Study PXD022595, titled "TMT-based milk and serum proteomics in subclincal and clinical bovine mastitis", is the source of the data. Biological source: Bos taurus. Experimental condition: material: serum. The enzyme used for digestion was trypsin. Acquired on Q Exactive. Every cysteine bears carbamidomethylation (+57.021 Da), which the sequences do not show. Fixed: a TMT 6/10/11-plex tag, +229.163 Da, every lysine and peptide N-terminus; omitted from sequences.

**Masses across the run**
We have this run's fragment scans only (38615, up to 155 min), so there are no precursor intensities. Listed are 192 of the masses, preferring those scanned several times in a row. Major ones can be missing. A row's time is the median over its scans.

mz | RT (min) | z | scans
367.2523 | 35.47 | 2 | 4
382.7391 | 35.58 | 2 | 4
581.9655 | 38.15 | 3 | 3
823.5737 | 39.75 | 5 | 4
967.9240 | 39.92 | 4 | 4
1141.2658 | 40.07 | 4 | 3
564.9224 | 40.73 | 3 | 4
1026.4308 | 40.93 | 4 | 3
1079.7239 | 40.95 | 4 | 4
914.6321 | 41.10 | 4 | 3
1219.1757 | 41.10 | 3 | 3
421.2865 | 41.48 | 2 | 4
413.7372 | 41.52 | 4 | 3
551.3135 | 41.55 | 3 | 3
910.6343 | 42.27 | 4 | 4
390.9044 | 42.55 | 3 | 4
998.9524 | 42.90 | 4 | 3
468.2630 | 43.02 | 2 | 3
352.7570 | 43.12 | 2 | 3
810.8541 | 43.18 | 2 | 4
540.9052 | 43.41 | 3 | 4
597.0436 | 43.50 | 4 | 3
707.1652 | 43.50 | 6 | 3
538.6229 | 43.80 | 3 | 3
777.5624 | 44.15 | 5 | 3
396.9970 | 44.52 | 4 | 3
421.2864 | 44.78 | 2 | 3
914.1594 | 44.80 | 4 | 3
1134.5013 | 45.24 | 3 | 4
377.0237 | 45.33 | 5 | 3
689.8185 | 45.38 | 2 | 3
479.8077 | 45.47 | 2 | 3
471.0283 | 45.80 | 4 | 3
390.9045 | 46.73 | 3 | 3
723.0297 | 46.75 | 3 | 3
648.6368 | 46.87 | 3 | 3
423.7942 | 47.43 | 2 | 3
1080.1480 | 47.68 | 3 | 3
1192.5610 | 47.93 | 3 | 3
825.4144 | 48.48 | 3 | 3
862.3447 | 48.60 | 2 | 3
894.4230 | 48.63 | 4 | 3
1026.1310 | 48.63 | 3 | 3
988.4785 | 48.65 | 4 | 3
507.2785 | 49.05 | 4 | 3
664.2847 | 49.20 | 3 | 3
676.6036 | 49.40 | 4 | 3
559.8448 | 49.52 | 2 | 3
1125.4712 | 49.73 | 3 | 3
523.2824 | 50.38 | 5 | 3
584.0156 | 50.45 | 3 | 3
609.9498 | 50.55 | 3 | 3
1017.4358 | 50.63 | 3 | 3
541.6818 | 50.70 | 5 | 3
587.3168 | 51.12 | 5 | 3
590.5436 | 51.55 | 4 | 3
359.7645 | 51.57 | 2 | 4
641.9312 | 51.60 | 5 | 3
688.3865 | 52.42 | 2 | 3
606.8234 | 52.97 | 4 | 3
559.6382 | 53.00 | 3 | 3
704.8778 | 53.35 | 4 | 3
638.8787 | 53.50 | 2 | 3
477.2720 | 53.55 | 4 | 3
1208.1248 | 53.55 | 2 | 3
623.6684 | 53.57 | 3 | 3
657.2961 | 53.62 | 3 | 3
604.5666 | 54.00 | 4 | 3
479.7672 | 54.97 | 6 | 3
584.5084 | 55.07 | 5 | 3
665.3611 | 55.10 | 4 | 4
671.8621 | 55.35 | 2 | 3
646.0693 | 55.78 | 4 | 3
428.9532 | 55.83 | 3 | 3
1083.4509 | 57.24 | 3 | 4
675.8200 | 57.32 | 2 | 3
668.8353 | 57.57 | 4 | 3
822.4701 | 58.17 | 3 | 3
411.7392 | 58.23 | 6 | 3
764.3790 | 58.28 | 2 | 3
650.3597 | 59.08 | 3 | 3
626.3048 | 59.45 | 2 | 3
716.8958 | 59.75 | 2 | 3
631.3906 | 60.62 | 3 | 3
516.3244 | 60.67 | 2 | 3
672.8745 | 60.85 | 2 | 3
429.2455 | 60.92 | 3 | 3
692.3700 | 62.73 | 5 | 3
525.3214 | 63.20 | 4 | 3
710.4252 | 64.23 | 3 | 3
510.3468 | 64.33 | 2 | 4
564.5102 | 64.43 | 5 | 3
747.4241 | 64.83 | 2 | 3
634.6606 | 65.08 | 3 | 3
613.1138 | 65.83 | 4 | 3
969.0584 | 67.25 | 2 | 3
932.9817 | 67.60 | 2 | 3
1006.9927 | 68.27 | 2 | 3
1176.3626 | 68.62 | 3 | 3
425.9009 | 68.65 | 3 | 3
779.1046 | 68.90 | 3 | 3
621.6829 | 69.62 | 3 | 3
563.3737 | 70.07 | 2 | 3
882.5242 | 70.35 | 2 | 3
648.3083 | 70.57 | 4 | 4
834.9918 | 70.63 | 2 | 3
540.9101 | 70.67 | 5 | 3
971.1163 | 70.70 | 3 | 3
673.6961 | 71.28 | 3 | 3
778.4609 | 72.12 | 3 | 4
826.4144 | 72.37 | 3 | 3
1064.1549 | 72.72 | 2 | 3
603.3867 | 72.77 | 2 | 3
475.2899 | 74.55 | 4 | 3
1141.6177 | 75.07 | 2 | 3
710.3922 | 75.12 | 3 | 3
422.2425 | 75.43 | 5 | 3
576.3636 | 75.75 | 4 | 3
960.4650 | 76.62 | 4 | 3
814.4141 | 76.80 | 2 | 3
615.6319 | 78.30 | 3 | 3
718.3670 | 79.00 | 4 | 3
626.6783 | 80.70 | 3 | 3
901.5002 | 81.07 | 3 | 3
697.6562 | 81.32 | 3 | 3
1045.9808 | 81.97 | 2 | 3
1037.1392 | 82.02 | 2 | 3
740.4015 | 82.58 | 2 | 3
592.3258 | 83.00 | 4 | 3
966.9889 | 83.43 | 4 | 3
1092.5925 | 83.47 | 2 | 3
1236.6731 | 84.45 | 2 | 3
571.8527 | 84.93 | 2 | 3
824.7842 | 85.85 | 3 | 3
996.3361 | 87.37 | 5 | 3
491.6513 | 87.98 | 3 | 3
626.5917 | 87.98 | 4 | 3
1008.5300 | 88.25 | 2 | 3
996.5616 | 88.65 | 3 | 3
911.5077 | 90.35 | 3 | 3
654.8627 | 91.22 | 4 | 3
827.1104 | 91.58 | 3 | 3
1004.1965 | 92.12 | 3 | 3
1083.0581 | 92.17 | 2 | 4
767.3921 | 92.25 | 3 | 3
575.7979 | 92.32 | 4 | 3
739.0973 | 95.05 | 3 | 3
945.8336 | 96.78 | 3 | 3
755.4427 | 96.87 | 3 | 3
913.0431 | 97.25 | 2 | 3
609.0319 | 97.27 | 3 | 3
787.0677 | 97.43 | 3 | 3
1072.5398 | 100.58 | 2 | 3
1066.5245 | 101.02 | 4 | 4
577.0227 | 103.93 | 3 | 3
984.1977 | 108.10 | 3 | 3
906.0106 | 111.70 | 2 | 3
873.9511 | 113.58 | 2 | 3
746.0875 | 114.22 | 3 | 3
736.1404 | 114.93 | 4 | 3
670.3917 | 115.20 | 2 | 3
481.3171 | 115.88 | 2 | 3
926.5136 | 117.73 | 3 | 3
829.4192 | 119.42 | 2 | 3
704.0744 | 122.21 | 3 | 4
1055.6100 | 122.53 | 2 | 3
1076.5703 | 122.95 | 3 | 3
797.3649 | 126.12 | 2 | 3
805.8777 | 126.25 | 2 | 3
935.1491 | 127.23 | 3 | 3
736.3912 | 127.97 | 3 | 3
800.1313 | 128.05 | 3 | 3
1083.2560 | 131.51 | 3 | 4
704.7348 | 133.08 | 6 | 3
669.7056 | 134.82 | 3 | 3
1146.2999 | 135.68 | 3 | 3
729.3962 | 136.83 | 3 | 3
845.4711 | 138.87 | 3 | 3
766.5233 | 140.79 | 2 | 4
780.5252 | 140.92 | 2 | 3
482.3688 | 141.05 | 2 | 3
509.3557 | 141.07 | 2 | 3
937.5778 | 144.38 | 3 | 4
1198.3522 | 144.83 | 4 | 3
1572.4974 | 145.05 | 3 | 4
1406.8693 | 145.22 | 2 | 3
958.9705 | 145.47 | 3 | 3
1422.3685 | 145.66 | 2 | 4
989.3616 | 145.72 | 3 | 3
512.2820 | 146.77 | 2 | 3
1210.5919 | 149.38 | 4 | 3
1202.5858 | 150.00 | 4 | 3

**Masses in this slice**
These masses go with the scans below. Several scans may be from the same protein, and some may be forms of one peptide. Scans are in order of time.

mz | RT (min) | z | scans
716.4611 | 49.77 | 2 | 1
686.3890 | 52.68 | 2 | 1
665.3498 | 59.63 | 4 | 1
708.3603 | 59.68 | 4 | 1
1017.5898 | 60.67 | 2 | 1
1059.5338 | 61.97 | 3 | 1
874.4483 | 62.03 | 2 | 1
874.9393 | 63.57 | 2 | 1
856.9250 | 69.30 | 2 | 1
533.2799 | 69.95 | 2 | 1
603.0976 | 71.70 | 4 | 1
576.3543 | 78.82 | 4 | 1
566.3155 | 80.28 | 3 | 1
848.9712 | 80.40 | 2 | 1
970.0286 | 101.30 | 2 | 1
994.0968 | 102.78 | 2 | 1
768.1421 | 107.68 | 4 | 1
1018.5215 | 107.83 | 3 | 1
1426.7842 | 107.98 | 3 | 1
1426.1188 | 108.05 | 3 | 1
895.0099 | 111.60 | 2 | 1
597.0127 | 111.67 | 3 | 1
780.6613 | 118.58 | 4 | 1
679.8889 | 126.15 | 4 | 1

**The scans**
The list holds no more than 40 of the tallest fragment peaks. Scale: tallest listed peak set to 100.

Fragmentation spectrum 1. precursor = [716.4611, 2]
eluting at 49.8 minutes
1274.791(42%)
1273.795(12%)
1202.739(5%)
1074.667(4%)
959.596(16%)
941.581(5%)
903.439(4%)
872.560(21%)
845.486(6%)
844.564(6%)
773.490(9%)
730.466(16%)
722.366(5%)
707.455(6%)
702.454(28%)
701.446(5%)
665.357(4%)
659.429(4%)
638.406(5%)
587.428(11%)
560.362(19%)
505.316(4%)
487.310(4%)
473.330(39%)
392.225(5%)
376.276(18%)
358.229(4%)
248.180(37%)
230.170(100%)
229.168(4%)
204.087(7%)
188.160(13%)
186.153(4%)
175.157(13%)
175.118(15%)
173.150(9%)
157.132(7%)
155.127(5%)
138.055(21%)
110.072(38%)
Assignment: KDAVSPK [almost certain]
Fragment ions: 376.276 = y1+, 473.330 = y2+, 560.362 = y3+, 659.429 = y4+, 730.466 = y5+, 845.486 = y6+, 587.428 = b1+, 702.454 = b2+, 773.490 = b3+, 872.560 = b4+, 959.596 = b5+, 941.581 = b5-H2O+, 844.564 = a4+, 707.455 = precursor-H2O++, 230.170 = tag ion

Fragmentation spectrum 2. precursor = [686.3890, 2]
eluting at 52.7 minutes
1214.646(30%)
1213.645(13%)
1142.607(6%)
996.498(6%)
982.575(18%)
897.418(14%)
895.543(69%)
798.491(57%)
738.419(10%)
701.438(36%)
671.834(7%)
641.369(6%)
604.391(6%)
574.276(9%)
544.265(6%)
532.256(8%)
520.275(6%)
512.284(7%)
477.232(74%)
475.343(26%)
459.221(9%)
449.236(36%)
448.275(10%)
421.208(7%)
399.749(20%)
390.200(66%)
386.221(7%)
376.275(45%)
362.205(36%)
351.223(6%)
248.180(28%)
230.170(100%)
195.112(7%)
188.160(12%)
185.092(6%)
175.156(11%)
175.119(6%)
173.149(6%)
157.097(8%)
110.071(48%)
Assignment: CSPPPEVK [almost certain]
Fragment ions: 376.275 = y1+, 475.343 = y2+, 604.391 = y3+, 701.438 = y4+, 351.223 = y4++, 798.491 = y5+, 399.749 = y5++, 895.543 = y6+, 448.275 = y6++, 982.575 = y7+, 390.200 = b1+, 477.232 = b2+, 996.498 = b7+, 459.221 = b2-H2O+, 362.205 = a1+, 449.236 = a2+, 157.097 = SP-CO internal, 185.092 = SP internal, 195.112 = PP internal, 421.208 = PPPE internal, 520.275 = PPPEV internal, 230.170 = tag ion

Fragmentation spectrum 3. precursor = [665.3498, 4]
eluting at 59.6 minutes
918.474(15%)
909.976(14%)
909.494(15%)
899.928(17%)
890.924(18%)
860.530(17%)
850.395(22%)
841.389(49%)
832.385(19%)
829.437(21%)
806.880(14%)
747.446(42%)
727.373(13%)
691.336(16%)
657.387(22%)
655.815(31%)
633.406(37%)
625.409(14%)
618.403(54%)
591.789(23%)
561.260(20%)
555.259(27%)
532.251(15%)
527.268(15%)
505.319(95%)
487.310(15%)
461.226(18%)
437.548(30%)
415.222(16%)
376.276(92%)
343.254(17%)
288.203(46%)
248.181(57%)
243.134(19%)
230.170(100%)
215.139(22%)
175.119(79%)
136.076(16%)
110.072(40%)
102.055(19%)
Assignment: RAEAGDSHEQASGSSVLELEK [almost certain]
Fragment ions: 376.276 = y1+, 505.319 = y2+, 618.403 = y3+, 747.446 = y4+, 860.530 = y5+, 657.387 = b4+, 829.437 = b6+, 415.222 = b6++, 527.268 = b8++, 591.789 = b9++, 655.815 = b10++, 437.548 = b10+++, 691.336 = b11++, 461.226 = b11+++, 806.880 = b14++, 850.395 = b15++, 899.928 = b16++, 487.310 = y2-H2O+, 841.389 = b15-H2O++, 890.924 = b16-H2O++, 215.139 = LE-CO internal, 243.134 = LE internal, 102.055 = Imm-E, 110.072 = Imm-H, 230.170 = tag ion

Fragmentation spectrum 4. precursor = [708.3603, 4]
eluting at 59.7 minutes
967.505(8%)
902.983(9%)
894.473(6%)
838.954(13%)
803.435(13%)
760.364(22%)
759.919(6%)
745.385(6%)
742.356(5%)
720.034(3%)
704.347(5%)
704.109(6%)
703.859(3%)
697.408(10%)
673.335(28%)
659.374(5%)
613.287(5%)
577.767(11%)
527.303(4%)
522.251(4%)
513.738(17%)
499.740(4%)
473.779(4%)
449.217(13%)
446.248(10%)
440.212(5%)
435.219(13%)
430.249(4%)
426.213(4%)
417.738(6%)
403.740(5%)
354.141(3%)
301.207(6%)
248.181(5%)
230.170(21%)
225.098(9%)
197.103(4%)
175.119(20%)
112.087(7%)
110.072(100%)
Assignment: AEAGDSHEQASGSSVLELEKGDR [almost certain]
Fragment ions: 175.119 = y1+, 473.779 = y6++, 759.919 = y12++, 803.435 = y13++, 838.954 = y14++, 902.983 = y15++, 967.505 = y16++, 720.034 = y18+++, 301.207 = b1+, 430.249 = b2+, 673.335 = b5+, 760.364 = b6+, 449.217 = b7++, 513.738 = b8++, 577.767 = b9++, 613.287 = b10++, 894.473 = y15-NH3++, 742.356 = b6-H2O+, 440.212 = b7-H2O++, 703.859 = precursor-H2O++++, 704.109 = precursor-NH3++++, 197.103 = SH-CO internal, 225.098 = SH internal, 354.141 = SHE internal, 110.072 = Imm-H, 112.087 = Imm-R-NH3, 230.170 = tag ion

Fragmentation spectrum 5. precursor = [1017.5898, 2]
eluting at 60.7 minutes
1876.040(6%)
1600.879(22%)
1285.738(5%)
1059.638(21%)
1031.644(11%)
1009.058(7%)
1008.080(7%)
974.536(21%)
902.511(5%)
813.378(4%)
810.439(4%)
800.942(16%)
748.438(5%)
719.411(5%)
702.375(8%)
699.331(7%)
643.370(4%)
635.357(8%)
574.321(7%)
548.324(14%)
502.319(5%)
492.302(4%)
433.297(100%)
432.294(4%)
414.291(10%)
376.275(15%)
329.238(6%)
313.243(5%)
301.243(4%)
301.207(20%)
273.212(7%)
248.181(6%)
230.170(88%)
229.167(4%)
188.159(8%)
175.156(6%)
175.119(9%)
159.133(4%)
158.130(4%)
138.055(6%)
Assignment: ALCQKPEISN(deam)GK at M+1 [highly likely]
Fragment ions: 376.275 = y1+, 433.297 = y2+, 548.324 = y3+, 635.357 = y4+, 748.438 = y5+, 974.536 = y7+, 810.439 = y10++, 301.207 = b1+, 414.291 = b2+, 574.321 = b3+, 702.375 = b4+, 1059.638 = b5+, 1285.738 = b7+, 643.370 = b7++, 1600.879 = b10+, 800.942 = b10++, 273.212 = a1+, 1031.644 = a5+, 1008.080 = precursor-H2O++, 230.170 = tag ion

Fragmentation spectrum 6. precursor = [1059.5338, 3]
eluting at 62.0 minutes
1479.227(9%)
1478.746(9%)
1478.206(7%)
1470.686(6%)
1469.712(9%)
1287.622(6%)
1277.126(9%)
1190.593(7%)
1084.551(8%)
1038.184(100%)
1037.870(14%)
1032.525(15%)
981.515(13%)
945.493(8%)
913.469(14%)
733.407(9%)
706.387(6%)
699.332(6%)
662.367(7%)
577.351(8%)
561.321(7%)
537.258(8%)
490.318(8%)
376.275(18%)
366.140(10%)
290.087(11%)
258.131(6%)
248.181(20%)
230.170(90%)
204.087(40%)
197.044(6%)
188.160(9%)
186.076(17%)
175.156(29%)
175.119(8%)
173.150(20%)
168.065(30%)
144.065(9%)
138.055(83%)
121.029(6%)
Assignment: M(ox)FTTAPDQVDKENEDFQESNK [highly likely]
Fragment ions: 376.275 = y1+, 490.318 = y2+, 577.351 = y3+, 706.387 = y4+, 981.515 = y6+, 913.469 = y11++, 1084.551 = y14++, 1190.593 = y16++, 561.321 = b3-CH4SO+, 662.367 = b4-CH4SO+, 733.407 = b5-CH4SO+, 945.493 = b7-CH4SO+, 230.170 = tag ion

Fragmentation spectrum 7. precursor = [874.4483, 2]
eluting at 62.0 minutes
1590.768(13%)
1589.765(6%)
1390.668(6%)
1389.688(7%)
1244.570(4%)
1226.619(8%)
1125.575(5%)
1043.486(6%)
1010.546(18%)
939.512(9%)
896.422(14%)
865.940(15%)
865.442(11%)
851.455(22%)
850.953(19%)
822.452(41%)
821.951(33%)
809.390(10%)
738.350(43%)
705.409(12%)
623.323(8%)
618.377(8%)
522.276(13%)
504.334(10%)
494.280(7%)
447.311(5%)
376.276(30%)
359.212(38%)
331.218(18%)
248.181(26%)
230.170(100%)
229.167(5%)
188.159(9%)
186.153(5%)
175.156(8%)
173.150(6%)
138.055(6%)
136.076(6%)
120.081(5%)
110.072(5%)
Assignment: EYTDASFSNQK [almost certain]
Fragment ions: 376.276 = y1+, 504.334 = y2+, 618.377 = y3+, 705.409 = y4+, 939.512 = y6+, 1010.546 = y7+, 1125.575 = y8+, 1226.619 = y9+, 1389.688 = y10+, 359.212 = b1+, 522.276 = b2+, 623.323 = b3+, 738.350 = b4+, 809.390 = b5+, 896.422 = b6+, 1043.486 = b7+, 1244.570 = b9+, 331.218 = a1+, 494.280 = a2+, 865.442 = precursor-H2O++, 865.940 = precursor-NH3++, 120.081 = Imm-F, 136.076 = Imm-Y, 230.170 = tag ion

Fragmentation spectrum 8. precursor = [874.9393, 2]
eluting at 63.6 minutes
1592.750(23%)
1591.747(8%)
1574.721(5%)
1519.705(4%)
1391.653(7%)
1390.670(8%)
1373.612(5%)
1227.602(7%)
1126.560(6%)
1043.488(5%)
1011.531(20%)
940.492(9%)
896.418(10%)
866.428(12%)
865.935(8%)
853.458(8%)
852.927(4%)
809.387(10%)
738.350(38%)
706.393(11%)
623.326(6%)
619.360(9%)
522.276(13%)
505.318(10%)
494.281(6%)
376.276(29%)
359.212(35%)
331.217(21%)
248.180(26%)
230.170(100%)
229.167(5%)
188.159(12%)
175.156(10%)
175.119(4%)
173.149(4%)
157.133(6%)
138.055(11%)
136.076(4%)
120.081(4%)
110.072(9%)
Relative to scan 7, this peptide measures about 0.98 Da heavier. Shared peaks include scan 7's b1+, b2+, b3+, b4+, b5+, b6+, b7+ and y1+. Moved by the same mass: scan 7's y2+ to 505.318, y3+ to 619.360, y4+ to 706.393, y6+ to 940.492, y7+ to 1011.531.
Assignment: EYTDASFSNQ(deam)K [almost certain]
Fragment ions: 376.276 = y1+, 505.318 = y2+, 619.360 = y3+, 706.393 = y4+, 853.458 = y5+, 940.492 = y6+, 1011.531 = y7+, 1126.560 = y8+, 1227.602 = y9+, 1390.670 = y10+, 359.212 = b1+, 522.276 = b2+, 623.326 = b3+, 738.350 = b4+, 809.387 = b5+, 896.418 = b6+, 1043.488 = b7+, 1373.612 = b10+, 331.217 = a1+, 494.281 = a2+, 865.935 = precursor-H2O++, 866.428 = precursor-NH3++, 120.081 = Imm-F, 136.076 = Imm-Y, 230.170 = tag ion

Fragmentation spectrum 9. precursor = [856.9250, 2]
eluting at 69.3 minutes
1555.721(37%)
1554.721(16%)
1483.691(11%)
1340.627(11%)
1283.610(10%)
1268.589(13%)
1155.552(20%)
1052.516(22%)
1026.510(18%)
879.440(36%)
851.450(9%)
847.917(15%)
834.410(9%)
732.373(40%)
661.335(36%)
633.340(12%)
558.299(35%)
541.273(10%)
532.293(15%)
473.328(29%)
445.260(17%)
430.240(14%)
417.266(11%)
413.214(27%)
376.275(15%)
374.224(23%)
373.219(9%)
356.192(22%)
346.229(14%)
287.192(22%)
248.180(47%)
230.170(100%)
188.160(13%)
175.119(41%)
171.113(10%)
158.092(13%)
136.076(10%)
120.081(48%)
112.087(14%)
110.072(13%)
Assignment: GSASEAFFEQGPTR [almost certain]
Fragment ions: 175.119 = y1+, 373.219 = y3+, 430.240 = y4+, 558.299 = y5+, 834.410 = y7+, 1052.516 = y9+, 1268.589 = y11+, 287.192 = b1+, 374.224 = b2+, 445.260 = b3+, 532.293 = b4+, 661.335 = b5+, 732.373 = b6+, 879.440 = b7+, 1026.510 = b8+, 1155.552 = b9+, 1283.610 = b10+, 1340.627 = b11+, 158.092 = y1-NH3+, 356.192 = y3-NH3+, 413.214 = y4-NH3+, 541.273 = y5-NH3+, 346.229 = a2+, 417.266 = a3+, 633.340 = a5+, 851.450 = a7+, 847.917 = precursor-H2O++, 112.087 = Imm-R-NH3, 120.081 = Imm-F, 230.170 = tag ion

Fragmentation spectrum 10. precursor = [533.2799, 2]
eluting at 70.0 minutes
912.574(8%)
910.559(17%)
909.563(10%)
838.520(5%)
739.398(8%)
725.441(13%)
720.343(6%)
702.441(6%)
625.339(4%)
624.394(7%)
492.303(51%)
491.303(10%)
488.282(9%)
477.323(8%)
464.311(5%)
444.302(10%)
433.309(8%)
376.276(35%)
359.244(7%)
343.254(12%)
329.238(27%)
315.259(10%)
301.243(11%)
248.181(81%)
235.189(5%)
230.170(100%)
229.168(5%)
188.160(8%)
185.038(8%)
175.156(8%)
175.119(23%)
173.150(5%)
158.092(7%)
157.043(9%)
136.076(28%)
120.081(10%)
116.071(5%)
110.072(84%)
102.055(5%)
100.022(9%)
Assignment: not identified

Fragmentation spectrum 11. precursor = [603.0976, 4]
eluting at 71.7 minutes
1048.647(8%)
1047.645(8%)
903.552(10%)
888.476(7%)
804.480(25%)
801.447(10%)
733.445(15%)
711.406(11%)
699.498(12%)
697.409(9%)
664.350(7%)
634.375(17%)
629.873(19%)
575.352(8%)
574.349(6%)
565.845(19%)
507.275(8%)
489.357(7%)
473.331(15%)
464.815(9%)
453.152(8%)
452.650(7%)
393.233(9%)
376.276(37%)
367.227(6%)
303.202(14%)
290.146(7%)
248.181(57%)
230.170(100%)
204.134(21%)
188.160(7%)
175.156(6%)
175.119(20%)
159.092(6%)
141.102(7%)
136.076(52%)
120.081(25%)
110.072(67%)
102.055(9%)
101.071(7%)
Assignment: LSVEKDQYVSPETVTVR at M+1 [highly likely]
Fragment ions: 175.119 = y1+, 575.352 = y5+, 801.447 = y7+, 888.476 = y8+, 565.845 = b6++, 629.873 = b7++, 711.406 = b8++, 101.071 = Imm-Q, 102.055 = Imm-E, 136.076 = Imm-Y, 230.170 = tag ion

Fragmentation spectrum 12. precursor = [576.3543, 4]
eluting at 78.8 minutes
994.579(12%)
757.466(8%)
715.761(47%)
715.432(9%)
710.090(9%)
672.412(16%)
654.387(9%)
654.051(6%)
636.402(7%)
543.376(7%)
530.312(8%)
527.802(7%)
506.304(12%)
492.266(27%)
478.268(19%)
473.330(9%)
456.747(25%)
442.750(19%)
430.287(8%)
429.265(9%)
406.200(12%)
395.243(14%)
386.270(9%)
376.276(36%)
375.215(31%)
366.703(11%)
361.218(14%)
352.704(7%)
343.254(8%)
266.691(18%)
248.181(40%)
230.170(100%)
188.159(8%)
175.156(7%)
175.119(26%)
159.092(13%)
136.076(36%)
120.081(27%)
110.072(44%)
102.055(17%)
Assignment: LSLEIEKLEQEKR [almost certain]
Fragment ions: 175.119 = y1+, 266.691 = y2++, 395.243 = y4++, 654.051 = y12+++, 343.254 = b1+, 430.287 = b2+, 543.376 = b3+, 672.412 = b4+, 636.402 = b7++, 757.466 = b9++, 102.055 = Imm-E, 230.170 = tag ion, 654.387 = y12+++ M+1

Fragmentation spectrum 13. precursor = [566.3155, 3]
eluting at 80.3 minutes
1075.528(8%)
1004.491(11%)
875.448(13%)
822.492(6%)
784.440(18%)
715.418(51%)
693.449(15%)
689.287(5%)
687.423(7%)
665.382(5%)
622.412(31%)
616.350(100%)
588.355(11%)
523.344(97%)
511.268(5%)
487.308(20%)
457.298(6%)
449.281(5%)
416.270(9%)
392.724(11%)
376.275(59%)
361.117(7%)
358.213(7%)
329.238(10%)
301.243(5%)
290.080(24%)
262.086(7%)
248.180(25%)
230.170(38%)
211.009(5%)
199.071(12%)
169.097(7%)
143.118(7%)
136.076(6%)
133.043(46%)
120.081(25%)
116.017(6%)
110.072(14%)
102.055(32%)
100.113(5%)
Assignment: VSAEVCEAVFK [almost certain]
Fragment ions: 376.275 = y1+, 523.344 = y2+, 622.412 = y3+, 693.449 = y4+, 822.492 = y5+, 329.238 = b1+, 416.270 = b2+, 487.308 = b3+, 616.350 = b4+, 715.418 = b5+, 875.448 = b6+, 1004.491 = b7+, 1075.528 = b8+, 301.243 = a1+, 588.355 = a4+, 687.423 = a5+, 262.086 = CE-CO internal, 290.080 = CE internal, 361.117 = CEA internal, 102.055 = Imm-E, 120.081 = Imm-F, 133.043 = Imm-C(cam), 230.170 = tag ion

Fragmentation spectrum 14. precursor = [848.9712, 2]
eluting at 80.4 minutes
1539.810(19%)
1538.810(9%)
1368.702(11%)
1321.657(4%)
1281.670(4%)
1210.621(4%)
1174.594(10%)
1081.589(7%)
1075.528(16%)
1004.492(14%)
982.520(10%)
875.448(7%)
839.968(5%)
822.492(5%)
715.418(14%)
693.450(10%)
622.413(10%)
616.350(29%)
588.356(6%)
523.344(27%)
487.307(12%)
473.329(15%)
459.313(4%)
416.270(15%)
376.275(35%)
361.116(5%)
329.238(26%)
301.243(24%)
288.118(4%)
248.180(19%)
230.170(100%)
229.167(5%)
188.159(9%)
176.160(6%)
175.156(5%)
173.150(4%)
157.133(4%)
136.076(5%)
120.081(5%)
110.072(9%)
Same neutral mass as scan 13, at another charge and at about the same time. The peaks in common include scan 13's b6+, b7+, b8+, y1+, y2+, y3+, y4+ and y5+.
Assignment: VSAEVCEAVFK [almost certain]
Fragment ions: 376.275 = y1+, 523.344 = y2+, 622.413 = y3+, 693.450 = y4+, 822.492 = y5+, 982.520 = y6+, 1081.589 = y7+, 1281.670 = y9+, 1368.702 = y10+, 329.238 = b1+, 416.270 = b2+, 487.307 = b3+, 616.350 = b4+, 715.418 = b5+, 875.448 = b6+, 1004.492 = b7+, 1075.528 = b8+, 1174.594 = b9+, 1321.657 = b10+, 301.243 = a1+, 459.313 = a3+, 588.356 = a4+, 839.968 = precursor-H2O++, 288.118 = SAE internal, 361.116 = CEA internal, 120.081 = Imm-F, 230.170 = tag ion

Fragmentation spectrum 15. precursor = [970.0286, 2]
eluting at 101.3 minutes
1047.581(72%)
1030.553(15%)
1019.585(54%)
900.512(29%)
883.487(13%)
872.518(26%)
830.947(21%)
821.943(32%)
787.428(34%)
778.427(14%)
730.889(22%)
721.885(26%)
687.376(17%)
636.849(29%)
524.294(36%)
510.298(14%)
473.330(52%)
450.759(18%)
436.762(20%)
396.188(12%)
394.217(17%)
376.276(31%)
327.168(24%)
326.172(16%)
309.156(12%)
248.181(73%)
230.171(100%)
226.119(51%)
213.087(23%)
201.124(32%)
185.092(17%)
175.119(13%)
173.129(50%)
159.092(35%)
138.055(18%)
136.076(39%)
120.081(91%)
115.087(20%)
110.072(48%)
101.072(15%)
Assignment: RDTANLFPQTSLSLF [almost certain]
Fragment ions: 787.428 = b5+, 900.512 = b6+, 1047.581 = b7+, 524.294 = b7++, 636.849 = b9++, 687.376 = b10++, 730.889 = b11++, 830.947 = b13++, 883.487 = b6-NH3+, 1030.553 = b7-NH3+, 721.885 = b11-H2O++, 778.427 = b12-H2O++, 821.943 = b13-H2O++, 872.518 = a6+, 1019.585 = a7+, 309.156 = PQT-H2O internal, 327.168 = PQT internal, 101.072 = Imm-Q, 120.081 = Imm-F, 230.171 = tag ion

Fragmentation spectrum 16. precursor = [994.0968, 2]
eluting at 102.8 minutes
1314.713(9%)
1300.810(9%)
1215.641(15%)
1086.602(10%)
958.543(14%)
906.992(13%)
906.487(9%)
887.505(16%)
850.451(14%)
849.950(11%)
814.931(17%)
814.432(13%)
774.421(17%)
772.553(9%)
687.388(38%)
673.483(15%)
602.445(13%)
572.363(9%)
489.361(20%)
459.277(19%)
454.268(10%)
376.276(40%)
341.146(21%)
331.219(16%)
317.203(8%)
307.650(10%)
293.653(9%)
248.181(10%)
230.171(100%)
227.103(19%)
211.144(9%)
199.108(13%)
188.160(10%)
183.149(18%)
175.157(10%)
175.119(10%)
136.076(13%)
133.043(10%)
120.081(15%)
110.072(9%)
Assignment: TQLDSLAQEVALLK [almost certain]
Fragment ions: 376.276 = y1+, 489.361 = y2+, 602.445 = y3+, 673.483 = y4+, 772.553 = y5+, 1300.810 = y10+, 331.219 = b1+, 459.277 = b2+, 572.363 = b3+, 687.388 = b4+, 774.421 = b5+, 887.505 = b6+, 958.543 = b7+, 1086.602 = b8+, 1215.641 = b9+, 1314.713 = b10+, 230.171 = tag ion

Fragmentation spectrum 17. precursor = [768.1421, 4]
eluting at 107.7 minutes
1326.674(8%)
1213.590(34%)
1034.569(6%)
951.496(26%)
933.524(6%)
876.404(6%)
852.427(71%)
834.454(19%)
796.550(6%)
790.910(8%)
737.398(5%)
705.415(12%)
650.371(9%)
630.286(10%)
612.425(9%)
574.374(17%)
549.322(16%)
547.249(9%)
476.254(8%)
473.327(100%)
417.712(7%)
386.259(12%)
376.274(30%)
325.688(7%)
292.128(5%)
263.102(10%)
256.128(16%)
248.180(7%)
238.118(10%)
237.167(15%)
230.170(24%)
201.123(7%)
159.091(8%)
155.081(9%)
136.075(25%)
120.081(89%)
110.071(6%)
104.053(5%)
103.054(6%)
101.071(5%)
Assignment: GVYTSDVFDLFP(ox)GTYQTVEMTPK [almost certain]
Fragment ions: 376.274 = y1+, 473.327 = y2+, 237.167 = y2++, 574.374 = y3+, 705.415 = y4+, 834.454 = y5+, 933.524 = y6+, 1034.569 = y7+, 386.259 = b2+, 549.322 = b3+, 650.371 = b4+, 737.398 = b5+, 852.427 = b6+, 951.496 = b7+, 1213.590 = b9+, 1326.674 = b10+, 201.123 = TV internal, 263.102 = FD internal, 292.128 = YQ internal, 101.071 = Imm-Q, 104.053 = Imm-M, 120.081 = Imm-F, 136.075 = Imm-Y, 230.170 = tag ion

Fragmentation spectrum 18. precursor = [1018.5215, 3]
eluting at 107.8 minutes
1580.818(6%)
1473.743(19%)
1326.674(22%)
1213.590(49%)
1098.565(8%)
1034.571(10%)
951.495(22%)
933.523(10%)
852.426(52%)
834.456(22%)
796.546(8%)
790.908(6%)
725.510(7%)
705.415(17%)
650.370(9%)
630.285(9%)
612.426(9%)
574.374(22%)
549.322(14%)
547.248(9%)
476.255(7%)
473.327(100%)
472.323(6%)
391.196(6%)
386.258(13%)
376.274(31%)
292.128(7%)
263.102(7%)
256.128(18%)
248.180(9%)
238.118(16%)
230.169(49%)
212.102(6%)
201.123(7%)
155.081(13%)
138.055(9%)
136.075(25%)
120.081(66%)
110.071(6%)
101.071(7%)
Compared with scan 17, this peptide measures about 16.00 Da lighter. Shared peaks include that scan's b10+, y1+, y2+, y3+, y4+, y5+, y6+ and y7+.
Assignment: GVYTSDVFDLFPGTYQTVEMTPK [almost certain]
Fragment ions: 376.274 = y1+, 473.327 = y2+, 574.374 = y3+, 705.415 = y4+, 834.456 = y5+, 933.523 = y6+, 1034.571 = y7+, 1580.818 = y12+, 790.908 = y12++, 386.258 = b2+, 549.322 = b3+, 650.370 = b4+, 852.426 = b6+, 951.495 = b7+, 1098.565 = b8+, 1213.590 = b9+, 1326.674 = b10+, 1473.743 = b11+, 155.081 = PG internal, 201.123 = TV internal, 238.118 = PGT-H2O internal, 256.128 = PGT internal, 263.102 = FD internal, 292.128 = YQ internal, 547.248 = PGTYQ internal, 101.071 = Imm-Q, 120.081 = Imm-F, 136.075 = Imm-Y, 230.169 = tag ion

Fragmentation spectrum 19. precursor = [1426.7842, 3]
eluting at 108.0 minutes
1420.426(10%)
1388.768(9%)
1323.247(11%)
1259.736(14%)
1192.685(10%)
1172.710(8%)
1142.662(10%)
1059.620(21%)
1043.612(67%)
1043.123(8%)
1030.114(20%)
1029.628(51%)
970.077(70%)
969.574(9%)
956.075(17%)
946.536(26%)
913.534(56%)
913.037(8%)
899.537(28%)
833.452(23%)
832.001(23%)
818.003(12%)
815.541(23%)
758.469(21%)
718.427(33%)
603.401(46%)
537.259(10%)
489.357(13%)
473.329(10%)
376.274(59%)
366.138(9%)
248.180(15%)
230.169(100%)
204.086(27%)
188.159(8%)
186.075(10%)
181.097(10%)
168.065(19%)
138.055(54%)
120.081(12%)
Assignment: LKDVDKEFYLFPTVFDENESLLLDDNIK at M+2 [about even] or LKDVDKEFYLFPTVFDEN(deam)ESLLLDDNIK at M+1 [about even]
The extra dalton could be deamidation or an isotope peak.
Fragment ions (best match): 376.274 = y1+, 489.357 = y2+, 603.401 = y3+, 718.427 = y4+, 833.452 = y5+, 946.536 = y6+, 1059.620 = y7+, 1172.710 = y8+, 1259.736 = y9+, 1388.768 = y10+, 815.541 = b3+, 1029.628 = b5+, 758.469 = b7++, 832.001 = b8++, 913.534 = b9++, 970.077 = b10++, 1043.612 = b11++, 1142.662 = b13++, 1323.247 = b16++, 1420.426 = precursor-NH3+++, 120.081 = Imm-F, 230.169 = tag ion

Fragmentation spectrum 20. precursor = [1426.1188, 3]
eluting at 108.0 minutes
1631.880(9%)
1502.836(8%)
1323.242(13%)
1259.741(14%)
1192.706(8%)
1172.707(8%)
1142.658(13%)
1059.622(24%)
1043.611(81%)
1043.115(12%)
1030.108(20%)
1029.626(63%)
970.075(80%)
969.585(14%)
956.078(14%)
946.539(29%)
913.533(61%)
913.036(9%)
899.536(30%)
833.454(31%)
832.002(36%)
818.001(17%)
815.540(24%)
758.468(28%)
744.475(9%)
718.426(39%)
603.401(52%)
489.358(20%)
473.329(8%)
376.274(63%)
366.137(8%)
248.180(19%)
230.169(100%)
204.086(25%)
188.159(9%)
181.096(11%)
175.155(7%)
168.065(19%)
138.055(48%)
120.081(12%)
Assignment: LKDVDKEFYLFPTVFDENESLLLDDNIK [almost certain]
Fragment ions: 376.274 = y1+, 489.358 = y2+, 603.401 = y3+, 718.426 = y4+, 833.454 = y5+, 946.539 = y6+, 1059.622 = y7+, 1172.707 = y8+, 1259.741 = y9+, 815.540 = b3+, 1029.626 = b5+, 758.468 = b7++, 832.002 = b8++, 913.533 = b9++, 970.075 = b10++, 1043.611 = b11++, 1142.658 = b13++, 1323.242 = b16++, 120.081 = Imm-F, 230.169 = tag ion

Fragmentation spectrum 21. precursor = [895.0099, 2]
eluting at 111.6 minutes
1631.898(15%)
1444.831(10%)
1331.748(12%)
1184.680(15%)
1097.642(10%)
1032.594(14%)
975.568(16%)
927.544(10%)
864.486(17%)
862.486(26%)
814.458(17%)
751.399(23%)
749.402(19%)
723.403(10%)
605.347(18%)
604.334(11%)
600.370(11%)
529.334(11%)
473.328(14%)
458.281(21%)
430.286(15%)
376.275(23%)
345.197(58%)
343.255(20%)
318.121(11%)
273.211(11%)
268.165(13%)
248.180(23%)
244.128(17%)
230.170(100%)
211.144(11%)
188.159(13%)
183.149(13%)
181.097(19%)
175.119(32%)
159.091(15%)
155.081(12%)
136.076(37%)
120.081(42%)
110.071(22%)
Assignment: DLFSGLIGPLIVCR [highly likely]
Fragment ions: 175.119 = y1+, 814.458 = y7+, 927.544 = y8+, 1097.642 = y10+, 1184.680 = y11+, 1331.748 = y12+, 1444.831 = y13+, 345.197 = b1+, 458.281 = b2+, 605.347 = b3+, 749.402 = b5+, 862.486 = b6+, 975.568 = b7+, 1032.594 = b8+, 318.121 = y2-NH3+, 430.286 = a2+, 155.081 = GP internal, 183.149 = PL-CO internal, 211.144 = PL internal, 268.165 = IGP internal, 120.081 = Imm-F, 230.170 = tag ion

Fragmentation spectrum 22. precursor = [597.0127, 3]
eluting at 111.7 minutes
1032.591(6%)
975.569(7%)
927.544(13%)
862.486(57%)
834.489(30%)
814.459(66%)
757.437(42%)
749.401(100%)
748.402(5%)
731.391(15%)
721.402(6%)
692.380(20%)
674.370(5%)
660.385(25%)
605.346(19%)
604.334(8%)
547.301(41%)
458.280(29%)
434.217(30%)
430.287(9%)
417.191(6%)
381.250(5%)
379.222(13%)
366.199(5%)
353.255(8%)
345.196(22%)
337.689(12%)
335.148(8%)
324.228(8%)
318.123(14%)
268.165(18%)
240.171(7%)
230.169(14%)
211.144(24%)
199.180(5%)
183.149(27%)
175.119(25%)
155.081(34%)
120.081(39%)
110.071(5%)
Same neutral mass as scan 21, at another charge and at about the same time. The peaks in common include that scan's b3+, b5+, b6+, b7+, b8+, y1+, y7+ and y8+.
Assignment: DLFSGLIGPLIVCR [almost certain]
Fragment ions: 175.119 = y1+, 335.148 = y2+, 434.217 = y3+, 547.301 = y4+, 660.385 = y5+, 757.437 = y6+, 379.222 = y6++, 814.459 = y7+, 927.544 = y8+, 345.196 = b1+, 458.280 = b2+, 605.346 = b3+, 692.380 = b4+, 749.401 = b5+, 862.486 = b6+, 975.569 = b7+, 1032.591 = b8+, 318.123 = y2-NH3+, 417.191 = y3-NH3+, 674.370 = b4-H2O+, 731.391 = b5-H2O+, 430.287 = a2+, 721.402 = a5+, 834.489 = a6+, 155.081 = GP internal, 183.149 = PL-CO internal, 211.144 = PL internal, 268.165 = IGP internal, 324.228 = PLI internal, 381.250 = LIGP internal, 120.081 = Imm-F, 230.169 = tag ion

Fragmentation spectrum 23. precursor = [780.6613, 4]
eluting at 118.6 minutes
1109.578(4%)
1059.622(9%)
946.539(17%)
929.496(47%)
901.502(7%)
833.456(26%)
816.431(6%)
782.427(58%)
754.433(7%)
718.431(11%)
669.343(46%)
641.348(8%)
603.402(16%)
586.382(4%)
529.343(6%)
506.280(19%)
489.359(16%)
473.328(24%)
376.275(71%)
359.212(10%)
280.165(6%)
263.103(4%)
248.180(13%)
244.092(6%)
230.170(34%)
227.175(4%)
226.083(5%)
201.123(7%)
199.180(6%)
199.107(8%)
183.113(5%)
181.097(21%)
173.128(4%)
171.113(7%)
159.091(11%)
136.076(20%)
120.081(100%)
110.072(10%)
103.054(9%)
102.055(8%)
Relative to scan 20, the neutral mass is about 1156.72 Da lighter. Recurring here: that scan's y1+, y2+, y3+, y4+, y5+, y6+ and y7+.
Assignment: EFYLFPTVFDENESLLLDDNIK [almost certain]
Fragment ions: 376.275 = y1+, 489.359 = y2+, 603.402 = y3+, 718.431 = y4+, 833.456 = y5+, 946.539 = y6+, 1059.622 = y7+, 816.431 = y12++, 359.212 = b1+, 506.280 = b2+, 669.343 = b3+, 782.427 = b4+, 929.496 = b5+, 1109.578 = b7-H2O+, 641.348 = a3+, 754.433 = a4+, 901.502 = a5+, 171.113 = PT-CO internal, 173.128 = TV-CO internal, 181.097 = PT-H2O internal, 183.113 = TV-H2O internal, 199.107 = PT internal, 199.180 = LL-CO internal, 201.123 = TV internal, 226.083 = EN-H2O internal, 227.175 = LL internal, 244.092 = EN internal, 263.103 = FD internal, 102.055 = Imm-E, 120.081 = Imm-F, 136.076 = Imm-Y, 230.170 = tag ion

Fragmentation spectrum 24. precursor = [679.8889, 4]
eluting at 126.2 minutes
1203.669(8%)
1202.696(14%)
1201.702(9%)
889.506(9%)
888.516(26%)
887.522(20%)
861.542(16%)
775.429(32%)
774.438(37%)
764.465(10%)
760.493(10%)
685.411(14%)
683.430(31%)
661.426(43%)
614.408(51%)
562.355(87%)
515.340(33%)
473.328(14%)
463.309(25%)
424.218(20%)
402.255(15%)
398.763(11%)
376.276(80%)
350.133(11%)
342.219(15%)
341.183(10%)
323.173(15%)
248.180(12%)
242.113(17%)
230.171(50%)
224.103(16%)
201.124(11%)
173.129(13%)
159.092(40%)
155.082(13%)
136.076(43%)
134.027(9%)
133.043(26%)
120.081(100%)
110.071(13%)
Assignment: AVITCRVSLLDGTDVSVDLPK [more likely than not]
Fragment ions: 376.276 = y1+, 473.328 = y2+, 614.408 = b4+, 774.438 = b5+, 683.430 = y4-H2O+, 342.219 = y4-H2O++, 133.043 = Imm-C(cam), 230.171 = tag ion

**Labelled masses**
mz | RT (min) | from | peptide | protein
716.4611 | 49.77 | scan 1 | KDAVSPK | CLEC3B
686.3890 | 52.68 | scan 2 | CSPPPEVK | Sushi domain-containing protein (G3N0S9)
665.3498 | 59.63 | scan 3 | RAEAGDSHEQASGSSVLELEK | Protein HP-25 homolog 1 (Q2KIX7)
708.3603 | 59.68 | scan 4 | AEAGDSHEQASGSSVLELEKGDR | Protein HP-25 homolog 1 (Q2KIX7)
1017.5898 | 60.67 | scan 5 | ALCQKPEISN(deam)GK at M+1 | Sushi domain-containing protein (G3N0S9)
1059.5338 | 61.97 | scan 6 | M(ox)FTTAPDQVDKENEDFQESNK | ferroxidase (A0A3Q1NJB1)
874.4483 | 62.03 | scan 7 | EYTDASFSNQK | ferroxidase (A0A3Q1NJB1)
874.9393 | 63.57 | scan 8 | EYTDASFSNQ(deam)K | ferroxidase (A0A3Q1NJB1)
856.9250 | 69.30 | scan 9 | GSASEAFFEQGPTR | ferroxidase (A0A3Q1NJB1)
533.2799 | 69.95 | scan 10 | unassigned | -
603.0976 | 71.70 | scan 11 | LSVEKDQYVSPETVTVR at M+1 | Sushi domain-containing protein (G3N0S9)
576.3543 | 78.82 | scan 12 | LSLEIEKLEQEKR | Sushi domain-containing protein (G3N0S9)
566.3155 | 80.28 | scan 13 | VSAEVCEAVFK | Sushi domain-containing protein (G3N0S9)
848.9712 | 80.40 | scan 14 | VSAEVCEAVFK | Sushi domain-containing protein (G3N0S9)
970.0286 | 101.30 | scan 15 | RDTANLFPQTSLSLF | ferroxidase (A0A3Q1NJB1)
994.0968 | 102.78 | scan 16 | TQLDSLAQEVALLK | CLEC3B
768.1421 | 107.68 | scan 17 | GVYTSDVFDLFP(ox)GTYQTVEMTPK | ferroxidase (A0A3Q1NJB1)
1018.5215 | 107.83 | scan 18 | GVYTSDVFDLFPGTYQTVEMTPK | ferroxidase (A0A3Q1NJB1)
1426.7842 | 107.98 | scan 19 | LKDVDKEFYLFPTVFDENESLLLDDNIK at M+2 (uncertain) | ferroxidase (A0A3Q1NJB1)
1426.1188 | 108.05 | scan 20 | LKDVDKEFYLFPTVFDENESLLLDDNIK | ferroxidase (A0A3Q1NJB1)
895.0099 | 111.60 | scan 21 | DLFSGLIGPLIVCR | ferroxidase (A0A3Q1NJB1)
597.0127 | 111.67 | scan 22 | DLFSGLIGPLIVCR | ferroxidase (A0A3Q1NJB1)
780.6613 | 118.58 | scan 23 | EFYLFPTVFDENESLLLDDNIK | ferroxidase (A0A3Q1NJB1)
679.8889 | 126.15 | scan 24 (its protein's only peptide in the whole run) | AVITCRVSLLDGTDVSVDLPK (uncertain) | EPB41L5, if the peptide is right (rests on one peptide)

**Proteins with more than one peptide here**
- Scans 1 and 16: 2 peptides of Tetranectin (CLEC3B, Q2KIS7). These scans cover residues 36-42 and 49-62 of its 202 residues.
- Scans 2, 5, 11, 12, 13 and 14: 5 peptides of Sushi domain-containing protein (G3N0S9). These scans cover residues 27-34, 83-111, 142-152 and 175-187 of its 192 residues.
- Scans 3 and 4: 2 peptides of Protein HP-25 homolog 1 (Q2KIX7). These scans cover residues 160-183 of its 212 residues.
- Scans 6, 7, 8, 9, 15, 17, 18, 19, 20, 21, 22 and 23: 8 peptides of ferroxidase (CP, A0A3Q1NJB1). These scans cover residues 401-414, 426-436, 566-614, 667-681, 883-896 and 1004-1026 of its 1060 residues.